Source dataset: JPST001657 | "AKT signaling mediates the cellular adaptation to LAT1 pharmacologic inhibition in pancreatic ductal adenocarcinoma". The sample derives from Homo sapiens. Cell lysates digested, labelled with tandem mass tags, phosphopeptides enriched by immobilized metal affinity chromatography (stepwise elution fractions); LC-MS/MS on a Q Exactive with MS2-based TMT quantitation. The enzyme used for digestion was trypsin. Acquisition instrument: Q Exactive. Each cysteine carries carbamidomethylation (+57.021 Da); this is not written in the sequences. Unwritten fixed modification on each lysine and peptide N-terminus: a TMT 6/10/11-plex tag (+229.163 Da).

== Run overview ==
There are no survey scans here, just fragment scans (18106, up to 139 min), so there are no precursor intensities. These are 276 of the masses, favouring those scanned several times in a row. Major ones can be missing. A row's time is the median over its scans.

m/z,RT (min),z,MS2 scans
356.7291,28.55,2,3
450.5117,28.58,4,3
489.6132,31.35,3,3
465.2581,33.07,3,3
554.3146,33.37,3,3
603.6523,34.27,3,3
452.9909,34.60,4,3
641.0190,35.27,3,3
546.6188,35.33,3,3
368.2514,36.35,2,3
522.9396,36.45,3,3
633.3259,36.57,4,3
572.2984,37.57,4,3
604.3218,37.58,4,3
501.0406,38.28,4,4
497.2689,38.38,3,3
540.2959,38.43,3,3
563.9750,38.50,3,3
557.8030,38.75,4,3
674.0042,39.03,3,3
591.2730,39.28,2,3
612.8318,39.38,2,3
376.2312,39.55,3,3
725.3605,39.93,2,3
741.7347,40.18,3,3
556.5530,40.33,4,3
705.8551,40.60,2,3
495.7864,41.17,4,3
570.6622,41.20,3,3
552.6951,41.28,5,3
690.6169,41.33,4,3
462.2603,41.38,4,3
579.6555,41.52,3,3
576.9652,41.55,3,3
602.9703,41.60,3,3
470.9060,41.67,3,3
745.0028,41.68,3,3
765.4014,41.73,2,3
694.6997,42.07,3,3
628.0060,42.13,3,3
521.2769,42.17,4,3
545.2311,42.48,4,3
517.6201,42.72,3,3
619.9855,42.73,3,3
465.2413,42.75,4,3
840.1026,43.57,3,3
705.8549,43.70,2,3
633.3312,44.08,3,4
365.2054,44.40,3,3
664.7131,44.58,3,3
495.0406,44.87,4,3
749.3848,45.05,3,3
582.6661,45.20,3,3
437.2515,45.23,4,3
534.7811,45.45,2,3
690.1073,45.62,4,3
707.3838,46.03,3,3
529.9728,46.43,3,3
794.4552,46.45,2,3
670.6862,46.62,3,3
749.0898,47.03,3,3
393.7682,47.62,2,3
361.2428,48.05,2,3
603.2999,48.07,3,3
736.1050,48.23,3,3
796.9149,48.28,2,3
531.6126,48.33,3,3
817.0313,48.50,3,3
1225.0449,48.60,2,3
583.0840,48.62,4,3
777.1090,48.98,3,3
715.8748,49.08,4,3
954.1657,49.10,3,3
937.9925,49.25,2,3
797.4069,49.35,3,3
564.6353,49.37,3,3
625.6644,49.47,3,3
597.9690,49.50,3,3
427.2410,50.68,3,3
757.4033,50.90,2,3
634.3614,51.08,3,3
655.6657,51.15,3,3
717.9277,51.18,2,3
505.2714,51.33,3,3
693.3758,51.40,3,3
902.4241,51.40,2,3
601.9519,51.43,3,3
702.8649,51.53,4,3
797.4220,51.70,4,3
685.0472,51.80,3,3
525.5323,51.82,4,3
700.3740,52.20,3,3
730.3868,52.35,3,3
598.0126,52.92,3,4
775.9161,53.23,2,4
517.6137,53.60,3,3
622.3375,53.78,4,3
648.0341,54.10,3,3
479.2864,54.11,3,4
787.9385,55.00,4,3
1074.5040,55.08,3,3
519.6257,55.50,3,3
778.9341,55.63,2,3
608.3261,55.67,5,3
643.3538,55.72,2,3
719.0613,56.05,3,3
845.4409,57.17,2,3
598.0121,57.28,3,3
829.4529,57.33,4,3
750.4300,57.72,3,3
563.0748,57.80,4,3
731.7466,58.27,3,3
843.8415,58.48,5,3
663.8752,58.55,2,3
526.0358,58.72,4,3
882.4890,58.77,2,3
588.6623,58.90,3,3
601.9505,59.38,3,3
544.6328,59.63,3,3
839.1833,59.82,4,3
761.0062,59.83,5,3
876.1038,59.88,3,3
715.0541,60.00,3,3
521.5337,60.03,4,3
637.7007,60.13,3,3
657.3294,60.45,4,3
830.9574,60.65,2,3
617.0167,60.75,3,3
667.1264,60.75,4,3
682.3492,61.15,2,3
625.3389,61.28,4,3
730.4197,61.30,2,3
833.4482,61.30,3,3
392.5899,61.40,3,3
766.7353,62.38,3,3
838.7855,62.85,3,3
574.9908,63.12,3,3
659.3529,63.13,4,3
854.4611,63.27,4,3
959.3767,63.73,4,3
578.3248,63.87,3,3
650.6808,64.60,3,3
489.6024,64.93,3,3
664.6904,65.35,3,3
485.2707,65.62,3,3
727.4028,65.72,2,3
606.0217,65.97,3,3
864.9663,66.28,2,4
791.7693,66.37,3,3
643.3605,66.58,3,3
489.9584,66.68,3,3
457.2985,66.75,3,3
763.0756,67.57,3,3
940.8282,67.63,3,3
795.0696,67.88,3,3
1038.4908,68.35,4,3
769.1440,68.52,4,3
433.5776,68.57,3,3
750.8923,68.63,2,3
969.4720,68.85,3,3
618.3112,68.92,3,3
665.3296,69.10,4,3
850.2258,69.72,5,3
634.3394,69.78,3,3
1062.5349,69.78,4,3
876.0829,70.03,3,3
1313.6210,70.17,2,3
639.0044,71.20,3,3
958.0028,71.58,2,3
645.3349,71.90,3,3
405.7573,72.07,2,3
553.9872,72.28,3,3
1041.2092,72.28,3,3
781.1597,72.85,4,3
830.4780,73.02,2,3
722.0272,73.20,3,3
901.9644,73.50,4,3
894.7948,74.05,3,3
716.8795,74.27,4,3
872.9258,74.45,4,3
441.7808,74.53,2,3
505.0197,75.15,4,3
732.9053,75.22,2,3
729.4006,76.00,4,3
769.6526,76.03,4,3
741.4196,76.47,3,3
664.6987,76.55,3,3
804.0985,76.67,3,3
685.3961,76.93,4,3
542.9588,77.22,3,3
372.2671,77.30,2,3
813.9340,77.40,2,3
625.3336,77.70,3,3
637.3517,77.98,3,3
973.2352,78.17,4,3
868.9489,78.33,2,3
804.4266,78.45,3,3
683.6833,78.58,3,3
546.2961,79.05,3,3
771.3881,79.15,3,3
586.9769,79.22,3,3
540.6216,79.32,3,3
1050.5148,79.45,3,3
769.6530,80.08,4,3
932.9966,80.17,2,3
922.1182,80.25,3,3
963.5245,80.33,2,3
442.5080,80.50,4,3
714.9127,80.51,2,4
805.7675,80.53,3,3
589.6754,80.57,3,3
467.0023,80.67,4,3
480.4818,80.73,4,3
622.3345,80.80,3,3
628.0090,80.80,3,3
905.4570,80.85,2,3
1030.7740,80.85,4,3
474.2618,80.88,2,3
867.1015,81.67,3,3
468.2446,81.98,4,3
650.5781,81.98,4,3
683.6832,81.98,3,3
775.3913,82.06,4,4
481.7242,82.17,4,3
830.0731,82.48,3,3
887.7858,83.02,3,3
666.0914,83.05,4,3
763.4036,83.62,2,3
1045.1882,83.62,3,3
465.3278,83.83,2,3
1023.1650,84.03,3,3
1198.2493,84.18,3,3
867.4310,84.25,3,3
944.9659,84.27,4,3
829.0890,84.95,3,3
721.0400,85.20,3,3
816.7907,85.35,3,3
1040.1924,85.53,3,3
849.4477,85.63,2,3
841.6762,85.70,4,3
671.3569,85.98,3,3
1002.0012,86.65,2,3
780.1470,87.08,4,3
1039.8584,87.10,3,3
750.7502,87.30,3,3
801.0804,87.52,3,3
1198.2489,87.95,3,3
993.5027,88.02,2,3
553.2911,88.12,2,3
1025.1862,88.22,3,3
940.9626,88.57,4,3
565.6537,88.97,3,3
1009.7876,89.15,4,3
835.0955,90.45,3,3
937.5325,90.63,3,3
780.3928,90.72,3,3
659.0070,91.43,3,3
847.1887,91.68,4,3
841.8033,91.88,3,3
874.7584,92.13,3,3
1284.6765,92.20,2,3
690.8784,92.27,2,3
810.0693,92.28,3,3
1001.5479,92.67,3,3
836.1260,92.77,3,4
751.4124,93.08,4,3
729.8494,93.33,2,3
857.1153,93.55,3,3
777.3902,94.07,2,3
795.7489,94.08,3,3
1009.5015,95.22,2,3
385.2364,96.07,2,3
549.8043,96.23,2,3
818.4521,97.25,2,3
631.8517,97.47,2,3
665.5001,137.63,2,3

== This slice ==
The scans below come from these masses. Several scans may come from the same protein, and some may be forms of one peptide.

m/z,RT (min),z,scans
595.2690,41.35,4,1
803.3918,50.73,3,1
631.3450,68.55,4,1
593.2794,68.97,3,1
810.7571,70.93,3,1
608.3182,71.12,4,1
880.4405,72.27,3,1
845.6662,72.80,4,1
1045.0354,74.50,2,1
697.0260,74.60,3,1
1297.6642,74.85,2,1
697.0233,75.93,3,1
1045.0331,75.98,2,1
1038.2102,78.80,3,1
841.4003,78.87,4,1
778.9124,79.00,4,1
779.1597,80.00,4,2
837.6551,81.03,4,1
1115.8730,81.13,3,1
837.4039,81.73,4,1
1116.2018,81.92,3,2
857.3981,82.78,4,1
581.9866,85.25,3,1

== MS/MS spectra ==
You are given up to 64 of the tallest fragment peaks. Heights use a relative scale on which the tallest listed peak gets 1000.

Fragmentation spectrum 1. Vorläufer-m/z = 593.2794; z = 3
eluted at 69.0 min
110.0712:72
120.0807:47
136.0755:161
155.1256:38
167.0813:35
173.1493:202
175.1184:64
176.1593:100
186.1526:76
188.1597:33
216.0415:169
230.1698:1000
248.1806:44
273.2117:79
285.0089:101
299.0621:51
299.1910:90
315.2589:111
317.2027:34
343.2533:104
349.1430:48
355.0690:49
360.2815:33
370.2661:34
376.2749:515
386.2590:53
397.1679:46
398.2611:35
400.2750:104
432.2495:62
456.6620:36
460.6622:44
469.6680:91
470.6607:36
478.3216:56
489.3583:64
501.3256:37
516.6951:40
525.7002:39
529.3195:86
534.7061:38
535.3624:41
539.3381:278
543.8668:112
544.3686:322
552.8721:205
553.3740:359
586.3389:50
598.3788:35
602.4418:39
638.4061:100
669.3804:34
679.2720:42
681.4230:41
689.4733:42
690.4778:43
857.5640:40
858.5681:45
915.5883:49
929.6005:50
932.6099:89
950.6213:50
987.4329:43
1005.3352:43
Assignment: LGEGS[Phospho]YGS[Phospho]VYK
Certainty: less likely
Lower-ranked matches: LGEGS[Phospho]Y[Phospho]GSVYK - less likely; LGEGSY[Phospho]GS[Phospho]VYK - less likely
The fragments leave the site open.
Fragment ions for the leading candidate: 376.2749 -> y1; 539.3381 -> y2; 638.4061 -> y3; 343.2533 -> b1; 400.2750 -> b2; 529.3195 -> b3; 586.3389 -> b4; 315.2589 -> a1; 501.3256 -> a3; 136.0755 -> imm Y; 230.1698 -> whole tag

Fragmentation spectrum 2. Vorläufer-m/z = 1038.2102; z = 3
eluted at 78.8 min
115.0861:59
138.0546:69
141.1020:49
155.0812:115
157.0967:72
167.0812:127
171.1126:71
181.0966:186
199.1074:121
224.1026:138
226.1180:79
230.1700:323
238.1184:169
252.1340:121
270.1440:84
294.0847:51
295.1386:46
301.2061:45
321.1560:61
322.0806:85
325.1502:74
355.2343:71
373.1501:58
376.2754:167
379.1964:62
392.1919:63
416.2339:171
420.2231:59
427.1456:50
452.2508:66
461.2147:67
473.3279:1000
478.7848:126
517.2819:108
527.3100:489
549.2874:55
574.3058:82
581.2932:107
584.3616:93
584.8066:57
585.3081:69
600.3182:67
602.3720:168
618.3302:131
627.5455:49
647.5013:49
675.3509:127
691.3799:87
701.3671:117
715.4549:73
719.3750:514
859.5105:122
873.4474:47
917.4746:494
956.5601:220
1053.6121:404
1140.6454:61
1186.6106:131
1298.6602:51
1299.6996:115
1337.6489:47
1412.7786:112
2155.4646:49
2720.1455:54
Assignment: ADTTTPTPTAILAPGS[Phospho]PASPPGSLEPK
Certainty: highly likely
Fragment ions: 376.2754 -> y1; 473.3279 -> y2; 602.3720 -> y3; 715.4549 -> y4; 859.5105 -> y6; 956.5601 -> y7; 478.7848 -> y7^2+; 1053.6121 -> y8; 527.3100 -> y8^2+; 1140.6454 -> y9; 301.2061 -> b1; 416.2339 -> b2; 517.2819 -> b3; 618.3302 -> b4; 719.3750 -> b5; 917.4746 -> b7; 1186.6106 -> b10; 1299.6996 -> b11; 1412.7786 -> b12; 584.3616 -> y3-H2O; 600.3182 -> b4-H2O; 701.3671 -> b5-H2O; 691.3799 -> a5; 155.0812 -> PG internal; 171.1126 -> TP-CO internal; 181.0966 -> TP-H2O internal; 199.1074 -> TP internal; 226.1180 -> APG internal; 252.1340 -> PPG internal; 270.1440 -> PTA internal; 322.0806 -> PGS[Phospho] internal; 452.2508 -> PPGSL internal; 581.2932 -> PPGSLE internal; 230.1700 -> whole tag

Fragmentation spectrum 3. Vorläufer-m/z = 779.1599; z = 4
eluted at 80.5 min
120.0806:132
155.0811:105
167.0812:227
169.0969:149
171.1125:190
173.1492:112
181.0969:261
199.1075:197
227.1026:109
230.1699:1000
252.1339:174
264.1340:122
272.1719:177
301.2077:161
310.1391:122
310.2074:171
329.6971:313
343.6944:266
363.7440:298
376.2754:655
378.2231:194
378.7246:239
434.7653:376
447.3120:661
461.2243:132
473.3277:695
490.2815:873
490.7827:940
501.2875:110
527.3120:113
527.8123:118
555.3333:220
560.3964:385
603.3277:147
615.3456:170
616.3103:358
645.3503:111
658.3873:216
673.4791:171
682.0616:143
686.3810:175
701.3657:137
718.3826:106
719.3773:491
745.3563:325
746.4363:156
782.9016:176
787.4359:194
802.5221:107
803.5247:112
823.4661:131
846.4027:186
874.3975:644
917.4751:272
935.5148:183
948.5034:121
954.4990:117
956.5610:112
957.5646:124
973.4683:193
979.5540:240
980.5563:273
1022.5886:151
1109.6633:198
Assignment: ADTTTPTPT[Phospho]AILAPGSPASPPGSLEPK picked at isotope +1
Certainty: about even
Lower-ranked matches: ADTTTPTPTAILAPGS[Phospho]PASPPGSLEPK picked at isotope +1 - less likely; ADTTTPT[Phospho]PTAILAPGSPASPPGSLEPK picked at isotope +1 - less likely; ADTTTPTPTAILAPGSPAS[Phospho]PPGSLEPK picked at isotope +1 - less likely
The fragments leave the site open.
Fragment ions for the leading candidate: 376.2754 -> y1; 473.3277 -> y2; 956.5610 -> y7; 527.3120 -> y8^2+; 301.2077 -> b1; 719.3773 -> b5; 917.4751 -> b7; 718.3826 -> y13-NH3^2+; 701.3657 -> b5-H2O; 230.1699 -> whole tag; 527.8123 -> y8^2+ isotope; 957.5646 -> y7 isotope

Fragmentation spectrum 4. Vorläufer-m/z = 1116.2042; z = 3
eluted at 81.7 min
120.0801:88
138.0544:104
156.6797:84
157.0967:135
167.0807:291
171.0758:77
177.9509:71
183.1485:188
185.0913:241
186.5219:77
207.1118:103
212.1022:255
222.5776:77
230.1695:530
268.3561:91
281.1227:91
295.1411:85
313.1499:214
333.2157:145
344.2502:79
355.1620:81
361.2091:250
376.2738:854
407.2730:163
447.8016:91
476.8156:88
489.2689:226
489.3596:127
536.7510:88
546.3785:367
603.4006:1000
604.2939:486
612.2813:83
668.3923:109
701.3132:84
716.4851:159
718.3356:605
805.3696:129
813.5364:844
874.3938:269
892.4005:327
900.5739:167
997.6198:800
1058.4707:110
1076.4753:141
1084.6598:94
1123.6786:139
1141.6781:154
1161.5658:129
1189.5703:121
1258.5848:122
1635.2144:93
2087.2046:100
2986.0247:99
Assignment: MQN[Deamidated]NS[Phospho]SPSISPNTSFTSDGSPSPLGGIK
Certainty: highly likely
Fragment ions: 376.2738 -> y1; 489.3596 -> y2; 546.3785 -> y3; 603.4006 -> y4; 716.4851 -> y5; 813.5364 -> y6; 407.2730 -> y6^2+; 900.5739 -> y7; 997.6198 -> y8; 1084.6598 -> y9; 1141.6781 -> y10; 361.2091 -> b1; 489.2689 -> b2; 604.2939 -> b3; 718.3356 -> b4; 701.3132 -> b4-NH3; 874.3938 -> b6-H3PO4; 1058.4707 -> b8-H3PO4; 1258.5848 -> b10-H3PO4; 333.2157 -> a1; 157.0967 -> SP-CO internal; 167.0807 -> SP-H2O internal; 185.0913 -> SP internal; 212.1022 -> PN internal; 295.1411 -> PNT-H2O internal; 313.1499 -> PNT internal; 120.0801 -> imm F; 230.1695 -> whole tag

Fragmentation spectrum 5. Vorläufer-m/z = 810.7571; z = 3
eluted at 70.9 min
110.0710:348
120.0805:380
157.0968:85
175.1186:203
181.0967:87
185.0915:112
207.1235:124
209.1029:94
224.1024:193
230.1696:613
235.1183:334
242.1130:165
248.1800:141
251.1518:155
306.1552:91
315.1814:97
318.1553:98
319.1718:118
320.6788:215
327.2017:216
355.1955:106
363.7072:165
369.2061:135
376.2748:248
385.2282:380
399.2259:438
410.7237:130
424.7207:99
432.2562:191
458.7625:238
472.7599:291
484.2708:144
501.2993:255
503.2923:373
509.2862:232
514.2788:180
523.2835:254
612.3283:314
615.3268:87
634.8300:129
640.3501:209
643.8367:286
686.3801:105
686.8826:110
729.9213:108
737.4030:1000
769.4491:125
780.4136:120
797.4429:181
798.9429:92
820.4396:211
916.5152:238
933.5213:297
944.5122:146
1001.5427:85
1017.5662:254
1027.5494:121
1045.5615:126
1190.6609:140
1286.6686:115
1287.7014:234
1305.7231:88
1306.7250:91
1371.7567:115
Assignment: RDQPAFTPSGILT[Phospho]PHALGSR
Certainty: almost certain
Fragment ions: 175.1186 -> y1; 319.1718 -> y3; 432.2562 -> y4; 503.2923 -> y5; 640.3501 -> y6; 320.6788 -> y6^2+; 737.4030 -> y7; 369.2061 -> y7^2+; 501.2993 -> b2; 251.1518 -> b2^2+; 315.1814 -> b3^2+; 363.7072 -> b4^2+; 797.4429 -> b5; 399.2259 -> b5^2+; 944.5122 -> b6; 472.7599 -> b6^2+; 1045.5615 -> b7; 523.2835 -> b7^2+; 615.3268 -> b9^2+; 1286.6686 -> b10; 643.8367 -> b10^2+; 820.4396 -> y8-H3PO4; 410.7237 -> y8-H3PO4^2+; 933.5213 -> y9-H3PO4; 1190.6609 -> y12-H3PO4; 484.2708 -> b2-NH3; 612.3283 -> b3-NH3; 355.1955 -> b4-NH3^2+; 780.4136 -> b5-NH3; 1027.5494 -> b7-H2O; 514.2788 -> b7-H2O^2+; 634.8300 -> b10-H2O^2+; 769.4491 -> a5; 916.5152 -> a6; 1017.5662 -> a7; 157.0968 -> PS-CO internal; 185.0915 -> PS internal; 207.1235 -> PH-CO internal; 209.1029 -> HA internal; 224.1024 -> PSG-H2O internal; 235.1183 -> PH internal; 242.1130 -> PSG internal; 306.1552 -> PHA internal; 110.0710 -> imm H; 120.0805 -> imm F; 230.1696 -> whole tag

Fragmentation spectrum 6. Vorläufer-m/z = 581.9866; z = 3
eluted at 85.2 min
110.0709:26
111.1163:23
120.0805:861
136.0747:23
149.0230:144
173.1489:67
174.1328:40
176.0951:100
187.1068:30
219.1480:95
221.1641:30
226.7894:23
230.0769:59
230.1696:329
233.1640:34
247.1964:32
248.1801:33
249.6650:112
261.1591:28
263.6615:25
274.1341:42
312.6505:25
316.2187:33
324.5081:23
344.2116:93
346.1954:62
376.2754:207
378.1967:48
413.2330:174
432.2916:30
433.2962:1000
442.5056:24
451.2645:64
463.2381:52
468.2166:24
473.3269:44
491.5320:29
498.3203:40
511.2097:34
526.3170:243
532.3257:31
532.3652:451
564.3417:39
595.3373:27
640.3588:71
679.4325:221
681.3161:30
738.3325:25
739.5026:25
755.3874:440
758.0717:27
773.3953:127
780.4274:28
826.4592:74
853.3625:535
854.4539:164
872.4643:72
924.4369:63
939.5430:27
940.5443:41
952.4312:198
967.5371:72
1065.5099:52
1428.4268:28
Assignment: NS[Phospho]LGGDVLFVGK
Certainty: almost certain
Fragment ions: 376.2754 -> y1; 433.2962 -> y2; 532.3652 -> y3; 679.4325 -> y4; 532.3257 -> y8^2+; 344.2116 -> b1; 511.2097 -> b2; 681.3161 -> b4; 738.3325 -> b5; 853.3625 -> b6; 952.4312 -> b7; 1065.5099 -> b8; 413.2330 -> b2-H3PO4; 526.3170 -> b3-H3PO4; 640.3588 -> b5-H3PO4; 755.3874 -> b6-H3PO4; 854.4539 -> b7-H3PO4; 967.5371 -> b8-H3PO4; 316.2187 -> a1; 924.4369 -> a7; 230.0769 -> GGD internal; 233.1640 -> LF-CO internal; 261.1591 -> LF internal; 120.0805 -> imm F; 230.1696 -> whole tag

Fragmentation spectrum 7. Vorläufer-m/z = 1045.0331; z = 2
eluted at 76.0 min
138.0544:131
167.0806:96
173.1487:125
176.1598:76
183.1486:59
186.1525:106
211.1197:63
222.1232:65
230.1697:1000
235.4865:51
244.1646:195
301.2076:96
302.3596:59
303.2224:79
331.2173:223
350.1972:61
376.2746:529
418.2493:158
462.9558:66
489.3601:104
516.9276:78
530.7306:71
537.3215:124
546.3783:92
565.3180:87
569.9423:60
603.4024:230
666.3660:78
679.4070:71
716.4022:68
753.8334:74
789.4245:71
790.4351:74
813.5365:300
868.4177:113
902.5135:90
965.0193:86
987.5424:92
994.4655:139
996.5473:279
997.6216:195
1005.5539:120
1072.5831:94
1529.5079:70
Relative to scan 4, this peptide measures about 1257.54 Da lighter. Shared peaks include scan 4's y1, y2, y3, y4, y6 and y8.
Assignment: TSFTSDGS[Phospho]PSPLGGIK
Certainty: highly likely
Fragment ions: 376.2746 -> y1; 489.3601 -> y2; 546.3783 -> y3; 603.4024 -> y4; 813.5365 -> y6; 997.6216 -> y8; 331.2173 -> b1; 418.2493 -> b2; 565.3180 -> b3; 666.3660 -> b4; 868.4177 -> b6; 994.4655 -> b8-H3PO4; 303.2224 -> a1; 537.3215 -> a3; 230.1697 -> whole tag

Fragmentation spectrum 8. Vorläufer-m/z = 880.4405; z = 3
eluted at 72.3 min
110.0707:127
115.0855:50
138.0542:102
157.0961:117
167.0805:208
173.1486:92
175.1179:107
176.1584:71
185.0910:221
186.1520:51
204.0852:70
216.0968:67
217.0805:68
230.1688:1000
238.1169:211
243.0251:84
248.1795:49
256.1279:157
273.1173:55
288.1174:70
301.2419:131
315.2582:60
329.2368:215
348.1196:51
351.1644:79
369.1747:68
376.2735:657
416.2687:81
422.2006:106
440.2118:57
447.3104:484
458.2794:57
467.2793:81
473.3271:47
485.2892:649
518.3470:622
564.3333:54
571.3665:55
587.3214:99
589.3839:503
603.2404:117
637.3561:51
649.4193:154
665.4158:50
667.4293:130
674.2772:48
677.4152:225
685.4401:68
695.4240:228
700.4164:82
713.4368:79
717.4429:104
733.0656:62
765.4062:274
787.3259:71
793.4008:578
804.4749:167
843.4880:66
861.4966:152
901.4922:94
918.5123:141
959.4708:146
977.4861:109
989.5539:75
Assignment: VSS[Phospho]PLPSPSAMTDAANSQAAAK
Certainty: almost certain
Fragment ions: 376.2735 -> y1; 447.3104 -> y2; 518.3470 -> y3; 589.3839 -> y4; 717.4429 -> y5; 804.4749 -> y6; 918.5123 -> y7; 989.5539 -> y8; 329.2368 -> b1; 416.2687 -> b2; 793.4008 -> b5; 977.4861 -> b7; 700.4164 -> y5-NH3; 901.4922 -> y7-NH3; 485.2892 -> b3-H3PO4; 695.4240 -> b5-H3PO4; 959.4708 -> b7-H2O; 301.2419 -> a1; 765.4062 -> a5; 157.0961 -> PS-CO internal; 167.0805 -> PS-H2O internal; 185.0910 -> PS internal; 216.0968 -> SQ internal; 217.0805 -> TD internal; 238.1169 -> PSA-H2O internal; 256.1279 -> PSA internal; 273.1173 -> ANS internal; 288.1174 -> TDA internal; 348.1196 -> MTD internal; 369.1747 -> PSPS internal; 440.2118 -> PSPSA internal; 603.2404 -> PSAMTD internal; 230.1688 -> whole tag

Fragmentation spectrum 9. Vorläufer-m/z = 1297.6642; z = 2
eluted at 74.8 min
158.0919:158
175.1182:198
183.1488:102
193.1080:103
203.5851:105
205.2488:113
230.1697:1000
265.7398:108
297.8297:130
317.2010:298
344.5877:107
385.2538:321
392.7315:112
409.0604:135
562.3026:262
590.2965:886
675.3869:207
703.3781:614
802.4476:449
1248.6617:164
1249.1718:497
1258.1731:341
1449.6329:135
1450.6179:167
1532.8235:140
Assignment: SSGEIVYCGQVFEKS[Phospho]PLR
Certainty: highly likely
Fragment ions: 175.1182 -> y1; 385.2538 -> y3; 317.2010 -> b1; 590.2965 -> b4; 703.3781 -> b5; 802.4476 -> b6; 158.0919 -> y1-NH3; 562.3026 -> a4; 675.3869 -> a5; 1248.6617 -> parent-H3PO4^2+; 230.1697 -> whole tag

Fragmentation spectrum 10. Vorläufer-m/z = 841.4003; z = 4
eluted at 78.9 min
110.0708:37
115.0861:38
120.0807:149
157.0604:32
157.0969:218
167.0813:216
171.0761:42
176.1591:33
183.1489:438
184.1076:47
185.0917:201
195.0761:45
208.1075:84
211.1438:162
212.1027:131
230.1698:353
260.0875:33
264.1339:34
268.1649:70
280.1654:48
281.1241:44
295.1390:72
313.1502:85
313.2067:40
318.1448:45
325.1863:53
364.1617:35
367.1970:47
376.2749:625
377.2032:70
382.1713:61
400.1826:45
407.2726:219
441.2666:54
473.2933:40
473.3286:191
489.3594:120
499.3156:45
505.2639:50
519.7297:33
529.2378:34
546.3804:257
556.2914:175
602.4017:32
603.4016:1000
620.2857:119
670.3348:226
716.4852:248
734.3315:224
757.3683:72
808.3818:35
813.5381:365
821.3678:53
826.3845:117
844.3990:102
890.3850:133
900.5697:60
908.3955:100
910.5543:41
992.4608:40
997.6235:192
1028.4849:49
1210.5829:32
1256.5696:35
Relative to scan 4, the neutral mass is about 15.98 Da heavier. The peaks in common include that scan's y2, y3, y4, y5, y6, y6^2+, y7 and y8. Shifted by that mass: that scan's b3 to 620.2857, b4 to 734.3315.
Assignment: M[Oxidation]QN[Deamidated]NSS[Phospho]PSISPNTSFTSDGSPSPLGGIK
Certainty: more likely than not
Lower-ranked matches: M[Oxidation]QNN[Deamidated]SS[Phospho]PSISPNTSFTSDGSPSPLGGIK - less likely
Fragment ions for the leading candidate: 376.2749 -> y1; 489.3594 -> y2; 546.3804 -> y3; 603.4016 -> y4; 716.4852 -> y5; 813.5381 -> y6; 407.2726 -> y6^2+; 900.5697 -> y7; 997.6235 -> y8; 499.3156 -> y8^2+; 377.2032 -> b1; 505.2639 -> b2; 620.2857 -> b3; 734.3315 -> b4; 821.3678 -> b5; 441.2666 -> b2-CH4SO; 556.2914 -> b3-CH4SO; 670.3348 -> b4-CH4SO; 757.3683 -> b5-CH4SO; 890.3850 -> b6-H3PO4; 157.0969 -> PS-CO internal; 167.0813 -> PS-H2O internal; 183.1489 -> PL-CO internal; 184.1076 -> PN-CO internal; 185.0917 -> PS internal; 211.1438 -> PL internal; 212.1027 -> PN internal; 260.0875 -> SDG internal; 268.1649 -> PLG internal; 295.1390 -> PNT-H2O internal; 313.1502 -> PNT internal; 325.1863 -> PLGG internal; 400.1826 -> SPNT internal; 120.0807 -> imm F; 230.1698 -> whole tag

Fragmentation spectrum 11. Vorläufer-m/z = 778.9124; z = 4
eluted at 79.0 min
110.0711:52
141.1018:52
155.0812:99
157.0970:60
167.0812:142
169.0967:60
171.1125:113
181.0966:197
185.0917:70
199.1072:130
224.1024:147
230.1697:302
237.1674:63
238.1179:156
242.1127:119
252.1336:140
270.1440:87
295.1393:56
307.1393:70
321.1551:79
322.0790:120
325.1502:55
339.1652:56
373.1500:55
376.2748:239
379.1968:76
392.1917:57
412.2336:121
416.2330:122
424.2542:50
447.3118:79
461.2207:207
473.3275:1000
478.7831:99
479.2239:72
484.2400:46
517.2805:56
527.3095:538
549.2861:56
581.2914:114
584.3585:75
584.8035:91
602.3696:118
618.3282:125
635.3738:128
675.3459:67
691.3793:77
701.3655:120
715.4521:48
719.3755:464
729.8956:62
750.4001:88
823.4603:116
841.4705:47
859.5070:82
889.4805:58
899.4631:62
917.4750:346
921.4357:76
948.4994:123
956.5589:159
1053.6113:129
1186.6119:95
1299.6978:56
The same neutral mass as scan 2, in a different charge state and at about the same time. Shared peaks include that scan's y2, y3, y4, y6, y7, y7^2+, y8 and y8^2+.
Assignment: ADTTTPTPTAILAPGS[Phospho]PASPPGSLEPK
Certainty: about even
Lower-ranked matches: ADTTTPTPTAILAPGSPAS[Phospho]PPGSLEPK - less likely; ADTTTPTPT[Phospho]AILAPGSPASPPGSLEPK - less likely
The fragments leave the site open.
Fragment ions for the leading candidate: 376.2748 -> y1; 473.3275 -> y2; 237.1674 -> y2^2+; 602.3696 -> y3; 715.4521 -> y4; 859.5070 -> y6; 956.5589 -> y7; 478.7831 -> y7^2+; 1053.6113 -> y8; 527.3095 -> y8^2+; 416.2330 -> b2; 517.2805 -> b3; 618.3282 -> b4; 719.3755 -> b5; 917.4750 -> b7; 1186.6119 -> b10; 1299.6978 -> b11; 584.3585 -> y3-H2O; 701.3655 -> b5-H2O; 899.4631 -> b7-H2O; 691.3793 -> a5; 889.4805 -> a7; 141.1018 -> AP-CO internal; 155.0812 -> PG internal; 157.0970 -> SP-CO internal; 167.0812 -> SP-H2O internal; 169.0967 -> AP internal; 171.1125 -> TP-CO internal; 181.0966 -> TP-H2O internal; 185.0917 -> SP internal; 199.1072 -> TP internal; 224.1024 -> PGS-H2O internal; 242.1127 -> PGS internal; 252.1336 -> PPG internal; 270.1440 -> PTA internal; 322.0790 -> PGS[Phospho] internal; 339.1652 -> SPPG internal; 484.2400 -> PGSLE internal; 581.2914 -> PPGSLE internal; 230.1697 -> whole tag

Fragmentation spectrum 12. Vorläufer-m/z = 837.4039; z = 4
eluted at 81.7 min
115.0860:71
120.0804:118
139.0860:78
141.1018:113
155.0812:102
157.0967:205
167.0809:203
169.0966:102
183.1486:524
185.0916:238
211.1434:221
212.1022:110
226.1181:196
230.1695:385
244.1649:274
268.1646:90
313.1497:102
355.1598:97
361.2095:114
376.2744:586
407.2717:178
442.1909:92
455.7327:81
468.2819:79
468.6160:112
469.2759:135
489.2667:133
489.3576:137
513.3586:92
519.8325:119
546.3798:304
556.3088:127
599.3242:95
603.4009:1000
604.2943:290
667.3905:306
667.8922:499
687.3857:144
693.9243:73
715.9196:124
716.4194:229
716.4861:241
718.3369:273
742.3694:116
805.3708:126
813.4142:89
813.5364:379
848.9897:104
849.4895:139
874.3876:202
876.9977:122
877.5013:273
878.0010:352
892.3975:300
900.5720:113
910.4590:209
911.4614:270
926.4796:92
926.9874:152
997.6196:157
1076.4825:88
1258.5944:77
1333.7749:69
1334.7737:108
The same neutral mass as scan 4, in a different charge state and at about the same time. The peaks in common include scan 4's y2, y3, y4, y5, y6, y6^2+, y7 and y8.
Assignment: MQN[Deamidated]NS[Phospho]SPSISPNTSFTSDGSPSPLGGIK
Certainty: highly likely
Fragment ions: 376.2744 -> y1; 489.3576 -> y2; 546.3798 -> y3; 603.4009 -> y4; 716.4861 -> y5; 813.5364 -> y6; 407.2717 -> y6^2+; 900.5720 -> y7; 997.6196 -> y8; 361.2095 -> b1; 489.2667 -> b2; 604.2943 -> b3; 718.3369 -> b4; 874.3876 -> b6-H3PO4; 1258.5944 -> b10-H3PO4; 268.1646 -> PLG internal; 313.1497 -> PNT internal; 120.0804 -> imm F; 230.1695 -> whole tag

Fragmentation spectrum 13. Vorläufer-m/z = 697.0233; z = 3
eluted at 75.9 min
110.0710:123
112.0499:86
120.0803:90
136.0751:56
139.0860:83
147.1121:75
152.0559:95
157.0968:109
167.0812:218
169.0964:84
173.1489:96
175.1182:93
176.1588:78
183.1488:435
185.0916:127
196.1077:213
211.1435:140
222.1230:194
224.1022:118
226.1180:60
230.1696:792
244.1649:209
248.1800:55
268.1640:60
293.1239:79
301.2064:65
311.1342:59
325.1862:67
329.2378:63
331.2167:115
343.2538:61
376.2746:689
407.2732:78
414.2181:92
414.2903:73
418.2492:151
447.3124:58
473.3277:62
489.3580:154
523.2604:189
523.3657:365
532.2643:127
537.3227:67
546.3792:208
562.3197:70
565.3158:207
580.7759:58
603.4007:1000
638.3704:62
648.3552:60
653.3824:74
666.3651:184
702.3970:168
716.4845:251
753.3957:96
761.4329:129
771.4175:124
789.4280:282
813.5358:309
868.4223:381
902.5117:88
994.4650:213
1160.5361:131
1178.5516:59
The same neutral mass as scan 7, in a different charge state and at about the same time. The peaks in common include that scan's b3, b4, b6, y1, y2, y3, y4 and y6.
Assignment: TSFTSDGS[Phospho]PSPLGGIK
Certainty: highly likely
Lower-ranked matches: TSFTSDGSPS[Phospho]PLGGIK - less likely
The fragments leave the site open.
Fragment ions for the leading candidate: 376.2746 -> y1; 489.3580 -> y2; 546.3792 -> y3; 603.4007 -> y4; 716.4845 -> y5; 813.5358 -> y6; 407.2732 -> y6^2+; 331.2167 -> b1; 418.2492 -> b2; 565.3158 -> b3; 666.3651 -> b4; 753.3957 -> b5; 868.4223 -> b6; 648.3552 -> b4-H2O; 994.4650 -> b8-H3PO4; 1178.5516 -> b10-H3PO4; 537.3227 -> a3; 638.3704 -> a4; 157.0968 -> PS-CO internal; 167.0812 -> PS-H2O internal; 183.1488 -> PL-CO internal; 185.0916 -> PS internal; 211.1435 -> PL internal; 268.1640 -> PLG internal; 325.1862 -> PLGG internal; 120.0803 -> imm F; 230.1696 -> whole tag

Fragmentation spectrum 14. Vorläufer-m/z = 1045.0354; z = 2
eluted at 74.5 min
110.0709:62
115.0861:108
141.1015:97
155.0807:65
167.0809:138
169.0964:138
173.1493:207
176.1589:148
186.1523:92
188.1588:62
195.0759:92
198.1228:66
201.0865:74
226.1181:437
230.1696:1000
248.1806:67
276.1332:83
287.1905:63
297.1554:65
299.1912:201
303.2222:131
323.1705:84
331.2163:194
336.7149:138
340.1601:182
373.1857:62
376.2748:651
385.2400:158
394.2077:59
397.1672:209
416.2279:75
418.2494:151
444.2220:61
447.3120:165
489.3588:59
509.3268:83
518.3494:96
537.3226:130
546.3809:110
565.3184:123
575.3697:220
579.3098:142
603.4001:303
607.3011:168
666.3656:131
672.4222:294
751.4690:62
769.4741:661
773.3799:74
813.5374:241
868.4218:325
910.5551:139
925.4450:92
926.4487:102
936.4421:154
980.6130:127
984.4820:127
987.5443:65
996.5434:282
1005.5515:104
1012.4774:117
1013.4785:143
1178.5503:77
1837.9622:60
Same precursor as scan 7. A modification may sit on another residue here, which would move the fragments between the two sites. Recurring here: that scan's b3, b4, b6, y1, y2, y3, y4 and y6.
Assignment: TSFTSDGSPS[Phospho]PLGGIK
Certainty: highly likely
Fragment ions: 376.2748 -> y1; 489.3588 -> y2; 546.3809 -> y3; 603.4001 -> y4; 813.5374 -> y6; 331.2163 -> b1; 418.2494 -> b2; 565.3184 -> b3; 666.3656 -> b4; 868.4218 -> b6; 925.4450 -> b7; 1012.4774 -> b8; 1178.5503 -> b10-H3PO4; 303.2222 -> a1; 537.3226 -> a3; 984.4820 -> a8; 230.1696 -> whole tag; 926.4487 -> b7 isotope; 1013.4785 -> b8 isotope

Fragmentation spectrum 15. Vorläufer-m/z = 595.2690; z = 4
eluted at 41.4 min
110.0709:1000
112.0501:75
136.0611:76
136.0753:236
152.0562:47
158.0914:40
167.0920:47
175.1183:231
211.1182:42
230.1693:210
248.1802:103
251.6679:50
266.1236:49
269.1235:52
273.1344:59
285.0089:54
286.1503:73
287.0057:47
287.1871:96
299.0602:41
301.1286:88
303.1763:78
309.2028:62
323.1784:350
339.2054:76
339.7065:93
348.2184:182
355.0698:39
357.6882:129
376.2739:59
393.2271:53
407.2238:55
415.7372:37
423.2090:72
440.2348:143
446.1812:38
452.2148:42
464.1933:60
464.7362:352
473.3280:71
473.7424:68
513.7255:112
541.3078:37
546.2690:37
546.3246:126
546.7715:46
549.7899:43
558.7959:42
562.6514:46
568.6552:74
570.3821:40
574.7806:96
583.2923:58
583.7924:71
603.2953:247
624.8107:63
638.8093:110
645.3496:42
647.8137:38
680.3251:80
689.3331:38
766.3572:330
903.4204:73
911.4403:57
Assignment: GRSDS[Phospho]VDYGQTHYYHQR
Certainty: almost certain
Fragment ions: 175.1183 -> y1; 303.1763 -> y2; 440.2348 -> y3; 603.2953 -> y4; 766.3572 -> y5; 903.4204 -> y6; 452.2148 -> y6^2+; 287.1871 -> b1; 645.3496 -> b4; 323.1784 -> b4^2+; 513.7255 -> b7^2+; 158.0914 -> y1-NH3; 286.1503 -> y2-NH3; 423.2090 -> y3-NH3; 357.6882 -> b5-H3PO4^2+; 407.2238 -> b6-H3PO4^2+; 464.7362 -> b7-H3PO4^2+; 546.2690 -> b8-H3PO4^2+; 574.7806 -> b9-H3PO4^2+; 638.8093 -> b10-H3PO4^2+; 689.3331 -> b11-H3PO4^2+; 266.1236 -> HQ internal; 273.1344 -> HY-CO internal; 301.1286 -> HY internal; 464.1933 -> HYY internal; 110.0709 -> imm H; 136.0753 -> imm Y; 230.1693 -> whole tag; 546.7715 -> b8-H3PO4^2+ isotope

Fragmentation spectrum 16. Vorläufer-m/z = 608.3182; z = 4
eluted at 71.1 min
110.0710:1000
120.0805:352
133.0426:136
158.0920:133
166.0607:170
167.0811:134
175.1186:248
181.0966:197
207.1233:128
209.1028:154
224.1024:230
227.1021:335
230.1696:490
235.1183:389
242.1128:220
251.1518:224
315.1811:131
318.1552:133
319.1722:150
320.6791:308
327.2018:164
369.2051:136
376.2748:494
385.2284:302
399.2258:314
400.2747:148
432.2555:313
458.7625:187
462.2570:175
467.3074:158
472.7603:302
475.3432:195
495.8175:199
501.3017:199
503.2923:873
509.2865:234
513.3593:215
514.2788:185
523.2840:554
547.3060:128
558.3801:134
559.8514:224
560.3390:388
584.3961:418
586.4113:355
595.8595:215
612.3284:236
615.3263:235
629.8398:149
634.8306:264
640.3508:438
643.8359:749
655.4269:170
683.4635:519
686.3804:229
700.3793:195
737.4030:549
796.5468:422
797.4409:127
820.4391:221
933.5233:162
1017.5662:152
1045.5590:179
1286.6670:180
Same neutral mass as scan 5, at another charge and at about the same time. The peaks in common include that scan's y1, y3, y4, y5, y6, y6^2+, y7 and y7^2+.
Assignment: RDQPAFTPSGILT[Phospho]PHALGSR
Certainty: almost certain
Fragment ions: 175.1186 -> y1; 319.1722 -> y3; 432.2555 -> y4; 503.2923 -> y5; 640.3508 -> y6; 320.6791 -> y6^2+; 737.4030 -> y7; 369.2051 -> y7^2+; 501.3017 -> b2; 251.1518 -> b2^2+; 315.1811 -> b3^2+; 797.4409 -> b5; 399.2258 -> b5^2+; 472.7603 -> b6^2+; 1045.5590 -> b7; 523.2840 -> b7^2+; 615.3263 -> b9^2+; 1286.6670 -> b10; 643.8359 -> b10^2+; 700.3793 -> b11^2+; 158.0920 -> y1-NH3; 820.4391 -> y8-H3PO4; 933.5233 -> y9-H3PO4; 612.3284 -> b3-NH3; 514.2788 -> b7-H2O^2+; 634.8306 -> b10-H2O^2+; 1017.5662 -> a7; 207.1233 -> PH-CO internal; 209.1028 -> HA internal; 224.1024 -> PSG-H2O internal; 235.1183 -> PH internal; 242.1128 -> PSG internal; 110.0710 -> imm H; 120.0805 -> imm F; 230.1696 -> whole tag

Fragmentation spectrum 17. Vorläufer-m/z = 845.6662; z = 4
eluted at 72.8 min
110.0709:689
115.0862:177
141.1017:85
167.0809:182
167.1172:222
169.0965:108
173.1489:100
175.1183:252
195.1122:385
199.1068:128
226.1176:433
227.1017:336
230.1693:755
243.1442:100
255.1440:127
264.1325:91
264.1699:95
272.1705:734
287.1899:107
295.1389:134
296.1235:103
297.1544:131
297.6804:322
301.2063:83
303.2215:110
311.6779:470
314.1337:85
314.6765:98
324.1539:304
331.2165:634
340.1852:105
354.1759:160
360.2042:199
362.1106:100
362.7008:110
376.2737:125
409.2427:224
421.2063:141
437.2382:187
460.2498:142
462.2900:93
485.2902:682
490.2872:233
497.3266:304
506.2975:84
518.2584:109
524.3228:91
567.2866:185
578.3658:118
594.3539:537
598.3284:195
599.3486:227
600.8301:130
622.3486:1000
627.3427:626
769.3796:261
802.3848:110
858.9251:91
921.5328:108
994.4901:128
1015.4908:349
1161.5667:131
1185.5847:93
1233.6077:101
Assignment: TPGHPPPPEIPSELGACDFEKPES[Phospho]PR
Certainty: highly likely
Fragment ions: 175.1183 -> y1; 272.1705 -> y2; 331.2165 -> b1; 485.2902 -> b3; 622.3486 -> b4; 311.6779 -> b4^2+; 360.2042 -> b5^2+; 255.1440 -> y2-NH3; 567.2866 -> y5-H3PO4; 600.8301 -> y8-H3PO4^2+; 802.3848 -> y12-H3PO4^2+; 858.9251 -> y13-H3PO4^2+; 1015.4908 -> y16-H3PO4^2+; 1233.6077 -> y20-H3PO4^2+; 303.2215 -> a1; 594.3539 -> a4; 296.1235 -> PSE-H2O internal; 314.1337 -> PSE internal; 324.1539 -> PPE internal; 340.1852 -> PEI internal; 421.2063 -> PPPE internal; 437.2382 -> PPEI internal; 518.2584 -> PPPPE internal; 110.0709 -> imm H; 230.1693 -> whole tag

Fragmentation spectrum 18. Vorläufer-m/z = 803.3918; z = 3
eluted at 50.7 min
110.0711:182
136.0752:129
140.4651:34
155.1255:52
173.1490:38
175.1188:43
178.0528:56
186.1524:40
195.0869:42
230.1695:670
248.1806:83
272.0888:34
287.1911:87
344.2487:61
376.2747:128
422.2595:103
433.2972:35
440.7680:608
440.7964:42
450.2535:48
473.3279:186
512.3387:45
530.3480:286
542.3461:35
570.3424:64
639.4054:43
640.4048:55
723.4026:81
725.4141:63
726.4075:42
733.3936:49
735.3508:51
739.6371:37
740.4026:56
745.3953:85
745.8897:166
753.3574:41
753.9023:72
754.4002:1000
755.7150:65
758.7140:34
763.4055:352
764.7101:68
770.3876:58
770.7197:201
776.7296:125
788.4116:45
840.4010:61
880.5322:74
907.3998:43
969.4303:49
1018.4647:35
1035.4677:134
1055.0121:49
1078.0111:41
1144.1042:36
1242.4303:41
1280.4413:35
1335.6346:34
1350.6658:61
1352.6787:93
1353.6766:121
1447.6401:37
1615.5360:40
Assignment: GYTSDSEVY[Phospho]TDHGRPGK picked at isotope +1
Certainty: more likely than not
Lower-ranked matches: GYTSDSEVYT[Phospho]DHGRPGK picked at isotope +1 - less likely
The fragments leave the site open.
Fragment ions for the leading candidate: 376.2747 -> y1; 433.2972 -> y2; 530.3480 -> y3; 880.5322 -> y6; 440.7680 -> y6^2+; 287.1911 -> b1; 450.2535 -> b2; 753.3574 -> b5; 840.4010 -> b6; 969.4303 -> b7; 512.3387 -> y3-H2O; 735.3508 -> b5-H2O; 422.2595 -> a2; 770.3876 -> parent-H3PO4^3+; 110.0711 -> imm H; 136.0752 -> imm Y; 230.1695 -> whole tag; 770.7197 -> parent-H3PO4^3+ isotope

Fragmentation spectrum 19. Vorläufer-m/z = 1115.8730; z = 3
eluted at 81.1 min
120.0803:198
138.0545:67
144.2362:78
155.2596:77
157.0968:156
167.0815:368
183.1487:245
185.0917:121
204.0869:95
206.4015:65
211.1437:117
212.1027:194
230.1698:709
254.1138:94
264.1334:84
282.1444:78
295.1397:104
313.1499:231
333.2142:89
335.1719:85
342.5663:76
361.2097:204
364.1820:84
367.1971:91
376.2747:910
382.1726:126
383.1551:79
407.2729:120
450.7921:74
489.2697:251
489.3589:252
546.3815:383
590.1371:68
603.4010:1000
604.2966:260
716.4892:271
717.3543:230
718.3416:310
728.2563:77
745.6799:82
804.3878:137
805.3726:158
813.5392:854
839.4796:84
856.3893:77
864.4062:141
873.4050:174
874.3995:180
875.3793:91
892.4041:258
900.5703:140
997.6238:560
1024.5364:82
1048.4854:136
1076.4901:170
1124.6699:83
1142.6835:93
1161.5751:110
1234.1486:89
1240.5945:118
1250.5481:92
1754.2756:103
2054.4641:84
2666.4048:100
Against scan 12, the neutral mass is about 0.99 Da lighter. Recurring here: that scan's y2, y3, y4, y5, y6, y6^2+, y7 and y8. Moved by the same mass: that scan's b4 to 717.3543.
Assignment: MQNNSS[Phospho]PSISPNTSFTSDGSPSPLGGIK
Certainty: more likely than not
Lower-ranked matches: MQNNSSPSIS[Phospho]PNTSFTSDGSPSPLGGIK - less likely; MQNNSSPS[Phospho]ISPNTSFTSDGSPSPLGGIK - less likely
The fragments leave the site open.
Fragment ions for the leading candidate: 376.2747 -> y1; 489.3589 -> y2; 546.3815 -> y3; 603.4010 -> y4; 716.4892 -> y5; 813.5392 -> y6; 407.2729 -> y6^2+; 900.5703 -> y7; 450.7921 -> y7^2+; 997.6238 -> y8; 361.2097 -> b1; 489.2697 -> b2; 717.3543 -> b4; 804.3878 -> b5; 873.4050 -> b6-H3PO4; 1250.5481 -> b9-H2O; 333.2142 -> a1; 157.0968 -> PS-CO internal; 167.0815 -> PS-H2O internal; 183.1487 -> PL-CO internal; 185.0917 -> PS internal; 211.1437 -> PL internal; 212.1027 -> PN internal; 264.1334 -> PSP-H2O internal; 282.1444 -> PSP internal; 295.1397 -> PNT-H2O internal; 313.1499 -> PNT internal; 120.0803 -> imm F; 230.1698 -> whole tag

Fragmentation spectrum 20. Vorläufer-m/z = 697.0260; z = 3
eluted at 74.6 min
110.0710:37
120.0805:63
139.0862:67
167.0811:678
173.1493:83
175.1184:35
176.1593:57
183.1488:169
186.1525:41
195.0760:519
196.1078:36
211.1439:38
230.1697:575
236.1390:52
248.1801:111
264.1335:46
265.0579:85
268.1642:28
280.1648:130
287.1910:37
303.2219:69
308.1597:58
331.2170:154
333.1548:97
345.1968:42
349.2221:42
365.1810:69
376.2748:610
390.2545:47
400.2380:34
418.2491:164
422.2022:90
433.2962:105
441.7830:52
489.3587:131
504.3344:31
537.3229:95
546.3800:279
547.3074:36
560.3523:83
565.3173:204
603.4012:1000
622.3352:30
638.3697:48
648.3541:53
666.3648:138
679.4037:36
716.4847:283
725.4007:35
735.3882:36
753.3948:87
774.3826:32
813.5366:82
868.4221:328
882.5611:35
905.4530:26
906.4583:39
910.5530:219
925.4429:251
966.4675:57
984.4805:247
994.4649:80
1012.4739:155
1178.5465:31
The same neutral mass as scan 14, at another charge and at about the same time. The peaks in common include scan 14's b6, b7, b8, y1, y2, y3, y4 and y6.
Assignment: TSFTSDGSPS[Phospho]PLGGIK
Certainty: almost certain
Fragment ions: 376.2748 -> y1; 489.3587 -> y2; 546.3800 -> y3; 603.4012 -> y4; 716.4847 -> y5; 813.5366 -> y6; 331.2170 -> b1; 418.2491 -> b2; 565.3173 -> b3; 666.3648 -> b4; 753.3948 -> b5; 868.4221 -> b6; 925.4429 -> b7; 1012.4739 -> b8; 882.5611 -> y7-H3PO4; 441.7830 -> y7-H3PO4^2+; 400.2380 -> b2-H2O; 547.3074 -> b3-H2O; 648.3541 -> b4-H2O; 735.3882 -> b5-H2O; 994.4649 -> b8-H2O; 1178.5465 -> b10-H3PO4; 303.2219 -> a1; 390.2545 -> a2; 537.3229 -> a3; 638.3697 -> a4; 725.4007 -> a5; 984.4805 -> a8; 183.1488 -> PL-CO internal; 211.1439 -> PL internal; 265.0579 -> PS[Phospho] internal; 268.1642 -> PLG internal; 120.0805 -> imm F; 230.1697 -> whole tag

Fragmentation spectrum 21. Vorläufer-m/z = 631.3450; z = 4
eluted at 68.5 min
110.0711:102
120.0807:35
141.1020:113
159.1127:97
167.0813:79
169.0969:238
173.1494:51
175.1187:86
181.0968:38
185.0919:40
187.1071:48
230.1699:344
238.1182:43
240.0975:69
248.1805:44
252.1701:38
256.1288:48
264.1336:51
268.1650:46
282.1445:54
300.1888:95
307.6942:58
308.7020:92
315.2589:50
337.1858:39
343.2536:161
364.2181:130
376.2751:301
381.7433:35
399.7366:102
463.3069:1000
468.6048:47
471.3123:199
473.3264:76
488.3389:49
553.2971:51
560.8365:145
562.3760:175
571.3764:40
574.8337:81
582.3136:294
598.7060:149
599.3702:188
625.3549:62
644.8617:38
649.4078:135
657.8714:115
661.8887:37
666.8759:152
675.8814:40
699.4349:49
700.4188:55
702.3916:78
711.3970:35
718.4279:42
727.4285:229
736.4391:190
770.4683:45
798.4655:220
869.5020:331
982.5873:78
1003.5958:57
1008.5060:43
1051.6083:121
Assignment: LQQQAALS[Phospho]PTTAPAVSSVSK
Certainty: almost certain
Fragment ions: 376.2751 -> y1; 463.3069 -> y2; 562.3760 -> y3; 649.4078 -> y4; 736.4391 -> y5; 1003.5958 -> y8; 343.2536 -> b1; 471.3123 -> b2; 599.3702 -> b3; 727.4285 -> b4; 798.4655 -> b5; 869.5020 -> b6; 982.5873 -> b7; 718.4279 -> y5-H2O; 1051.6083 -> b8-H3PO4; 315.2589 -> a1; 571.3764 -> a3; 699.4349 -> a4; 770.4683 -> a5; 141.1020 -> AP-CO internal; 159.1127 -> VS-CO internal; 169.0969 -> AP internal; 187.1071 -> VS internal; 268.1650 -> PAV internal; 230.1699 -> whole tag

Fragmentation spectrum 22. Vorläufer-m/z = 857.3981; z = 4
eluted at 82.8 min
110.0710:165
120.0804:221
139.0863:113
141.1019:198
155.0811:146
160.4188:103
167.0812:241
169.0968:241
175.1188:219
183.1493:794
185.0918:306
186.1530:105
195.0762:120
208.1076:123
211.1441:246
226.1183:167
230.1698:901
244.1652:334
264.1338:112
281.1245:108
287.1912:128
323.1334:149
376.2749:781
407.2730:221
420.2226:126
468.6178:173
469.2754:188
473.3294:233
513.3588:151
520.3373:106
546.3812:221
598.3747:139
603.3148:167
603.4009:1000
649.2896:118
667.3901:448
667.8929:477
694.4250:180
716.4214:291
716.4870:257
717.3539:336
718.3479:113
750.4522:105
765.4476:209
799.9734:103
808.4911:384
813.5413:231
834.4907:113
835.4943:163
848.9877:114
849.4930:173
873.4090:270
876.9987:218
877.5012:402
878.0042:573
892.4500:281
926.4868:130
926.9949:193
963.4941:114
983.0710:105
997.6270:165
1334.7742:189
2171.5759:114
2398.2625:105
Assignment: MQNNSS[Phospho]PSIS[Phospho]PNTSFTSDGSPSPLGGIK picked at isotope +1
Certainty: less likely
Lower-ranked matches: MQNNSS[Phospho]PSISPNTSFTSDGS[Phospho]PSPLGGIK picked at isotope +1 - less likely; MQNNS[Phospho]SPSIS[Phospho]PNTSFTSDGSPSPLGGIK picked at isotope +1 - less likely; MQNNSS[Phospho]PS[Phospho]ISPNTSFTSDGSPSPLGGIK picked at isotope +1 - less likely
The fragments leave the site open.
Fragment ions for the leading candidate: 376.2749 -> y1; 546.3812 -> y3; 603.4009 -> y4; 716.4870 -> y5; 813.5413 -> y6; 407.2730 -> y6^2+; 997.6270 -> y8; 603.3148 -> b3; 717.3539 -> b4; 873.4090 -> b6-H3PO4; 120.0804 -> imm F; 230.1698 -> whole tag

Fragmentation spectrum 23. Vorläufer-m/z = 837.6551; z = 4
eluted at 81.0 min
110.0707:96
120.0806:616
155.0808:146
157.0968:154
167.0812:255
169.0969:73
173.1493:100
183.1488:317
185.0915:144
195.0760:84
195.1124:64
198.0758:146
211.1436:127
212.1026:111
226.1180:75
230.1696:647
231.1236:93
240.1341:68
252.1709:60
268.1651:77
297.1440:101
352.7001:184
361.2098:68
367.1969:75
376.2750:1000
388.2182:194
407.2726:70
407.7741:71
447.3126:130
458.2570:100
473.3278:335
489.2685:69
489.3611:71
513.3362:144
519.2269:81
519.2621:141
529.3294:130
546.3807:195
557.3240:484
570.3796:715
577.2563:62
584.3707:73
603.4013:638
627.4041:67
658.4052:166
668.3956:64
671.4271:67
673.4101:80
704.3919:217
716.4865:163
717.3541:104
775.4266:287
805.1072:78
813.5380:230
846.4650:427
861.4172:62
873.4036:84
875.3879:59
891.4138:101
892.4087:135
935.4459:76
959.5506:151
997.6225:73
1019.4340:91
Assignment: MQNNSSPSIS[Phospho]PNTSFTSDGSPSPLGGIK picked at isotope +2
Certainty: less likely
Lower-ranked matches: MQNNSS[Phospho]PSISPNTSFTSDGSPSPLGGIK picked at isotope +2 - less likely; MQNNSSPS[Phospho]ISPNTSFTSDGSPSPLGGIK picked at isotope +2 - less likely; MQNNSSPSISPNTSFTSDGS[Phospho]PSPLGGIK picked at isotope +2 - less likely
The fragments leave the site open.
Fragment ions for the leading candidate: 376.2750 -> y1; 489.3611 -> y2; 546.3807 -> y3; 603.4013 -> y4; 716.4865 -> y5; 813.5380 -> y6; 407.2726 -> y6^2+; 997.6225 -> y8; 361.2098 -> b1; 489.2685 -> b2; 717.3541 -> b4; 891.4138 -> b6; 873.4036 -> b6-H2O; 268.1651 -> PLG internal; 120.0806 -> imm F; 230.1696 -> whole tag; 407.7741 -> y6^2+ isotope

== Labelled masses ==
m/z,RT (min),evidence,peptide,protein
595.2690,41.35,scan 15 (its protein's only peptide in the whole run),GRSDS[Phospho]VDYGQTHYYHQR,SAMD4A (rests on one peptide)
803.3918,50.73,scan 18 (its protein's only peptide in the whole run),GYTSDSEVY[Phospho]TDHGRPGK picked at isotope +1 (site uncertain),GBF1 (rests on one peptide)
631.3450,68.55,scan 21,LQQQAALS[Phospho]PTTAPAVSSVSK,GATAD2B
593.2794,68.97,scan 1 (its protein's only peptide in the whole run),LGEGS[Phospho]YGS[Phospho]VYK (only a guess),"STK4, if the peptide is right (rests on one peptide)"
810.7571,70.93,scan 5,RDQPAFTPSGILT[Phospho]PHALGSR,XRN2
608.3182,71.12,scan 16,RDQPAFTPSGILT[Phospho]PHALGSR,XRN2
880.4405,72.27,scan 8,VSS[Phospho]PLPSPSAMTDAANSQAAAK,GATAD2B
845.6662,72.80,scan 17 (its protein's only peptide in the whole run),TPGHPPPPEIPSELGACDFEKPES[Phospho]PR,GBF1 (rests on one peptide)
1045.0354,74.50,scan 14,TSFTSDGSPS[Phospho]PLGGIK,XRN2
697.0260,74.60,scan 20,TSFTSDGSPS[Phospho]PLGGIK,XRN2
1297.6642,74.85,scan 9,SSGEIVYCGQVFEKS[Phospho]PLR,RPL18A
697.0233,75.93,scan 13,TSFTSDGS[Phospho]PSPLGGIK (site uncertain),XRN2
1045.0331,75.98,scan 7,TSFTSDGS[Phospho]PSPLGGIK,XRN2
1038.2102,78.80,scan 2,ADTTTPTPTAILAPGS[Phospho]PASPPGSLEPK,BRD2
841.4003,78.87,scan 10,M[Oxidation]QN[Deamidated]NSS[Phospho]PSISPNTSFTSDGSPSPLGGIK (uncertain),XRN2
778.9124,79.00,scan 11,ADTTTPTPTAILAPGS[Phospho]PASPPGSLEPK (site uncertain),BRD2
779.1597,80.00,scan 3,ADTTTPTPT[Phospho]AILAPGSPASPPGSLEPK picked at isotope +1 (site uncertain),BRD2
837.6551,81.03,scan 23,MQNNSSPSIS[Phospho]PNTSFTSDGSPSPLGGIK picked at isotope +2 (only a guess),"XRN2, if the peptide is right"
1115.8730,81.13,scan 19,MQNNSS[Phospho]PSISPNTSFTSDGSPSPLGGIK (site uncertain),XRN2
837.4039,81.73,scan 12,MQN[Deamidated]NS[Phospho]SPSISPNTSFTSDGSPSPLGGIK,XRN2
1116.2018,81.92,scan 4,MQN[Deamidated]NS[Phospho]SPSISPNTSFTSDGSPSPLGGIK,XRN2
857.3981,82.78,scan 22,MQNNSS[Phospho]PSIS[Phospho]PNTSFTSDGSPSPLGGIK picked at isotope +1 (only a guess),"XRN2, if the peptide is right"
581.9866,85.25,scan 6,NS[Phospho]LGGDVLFVGK,XRN2

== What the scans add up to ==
- Scans 4, 5, 6, 7, 10, 12, 13, 14, 16, 19 and 20: 4 peptides of 5'-3' exoribonuclease 2 (XRN2, Q9H0D6). These scans cover residues 427-446, 466-493 and 677-688 of its 950 residues. Scans 22 and 23 may belong here too.
- Scans 8 and 21: 2 peptides of Transcriptional repressor p66-beta (GATAD2B, Q8WXI9). These scans cover residues 332-353 and 479-498 of its 593 residues.
- Scans 17 and 18: 2 peptides of Golgi-specific brefeldin A-resistance guanine nucleotide exchange factor 1 (GBF1, Q92538). These scans cover residues 1316-1332 and 1751-1776 of its 1860 residues.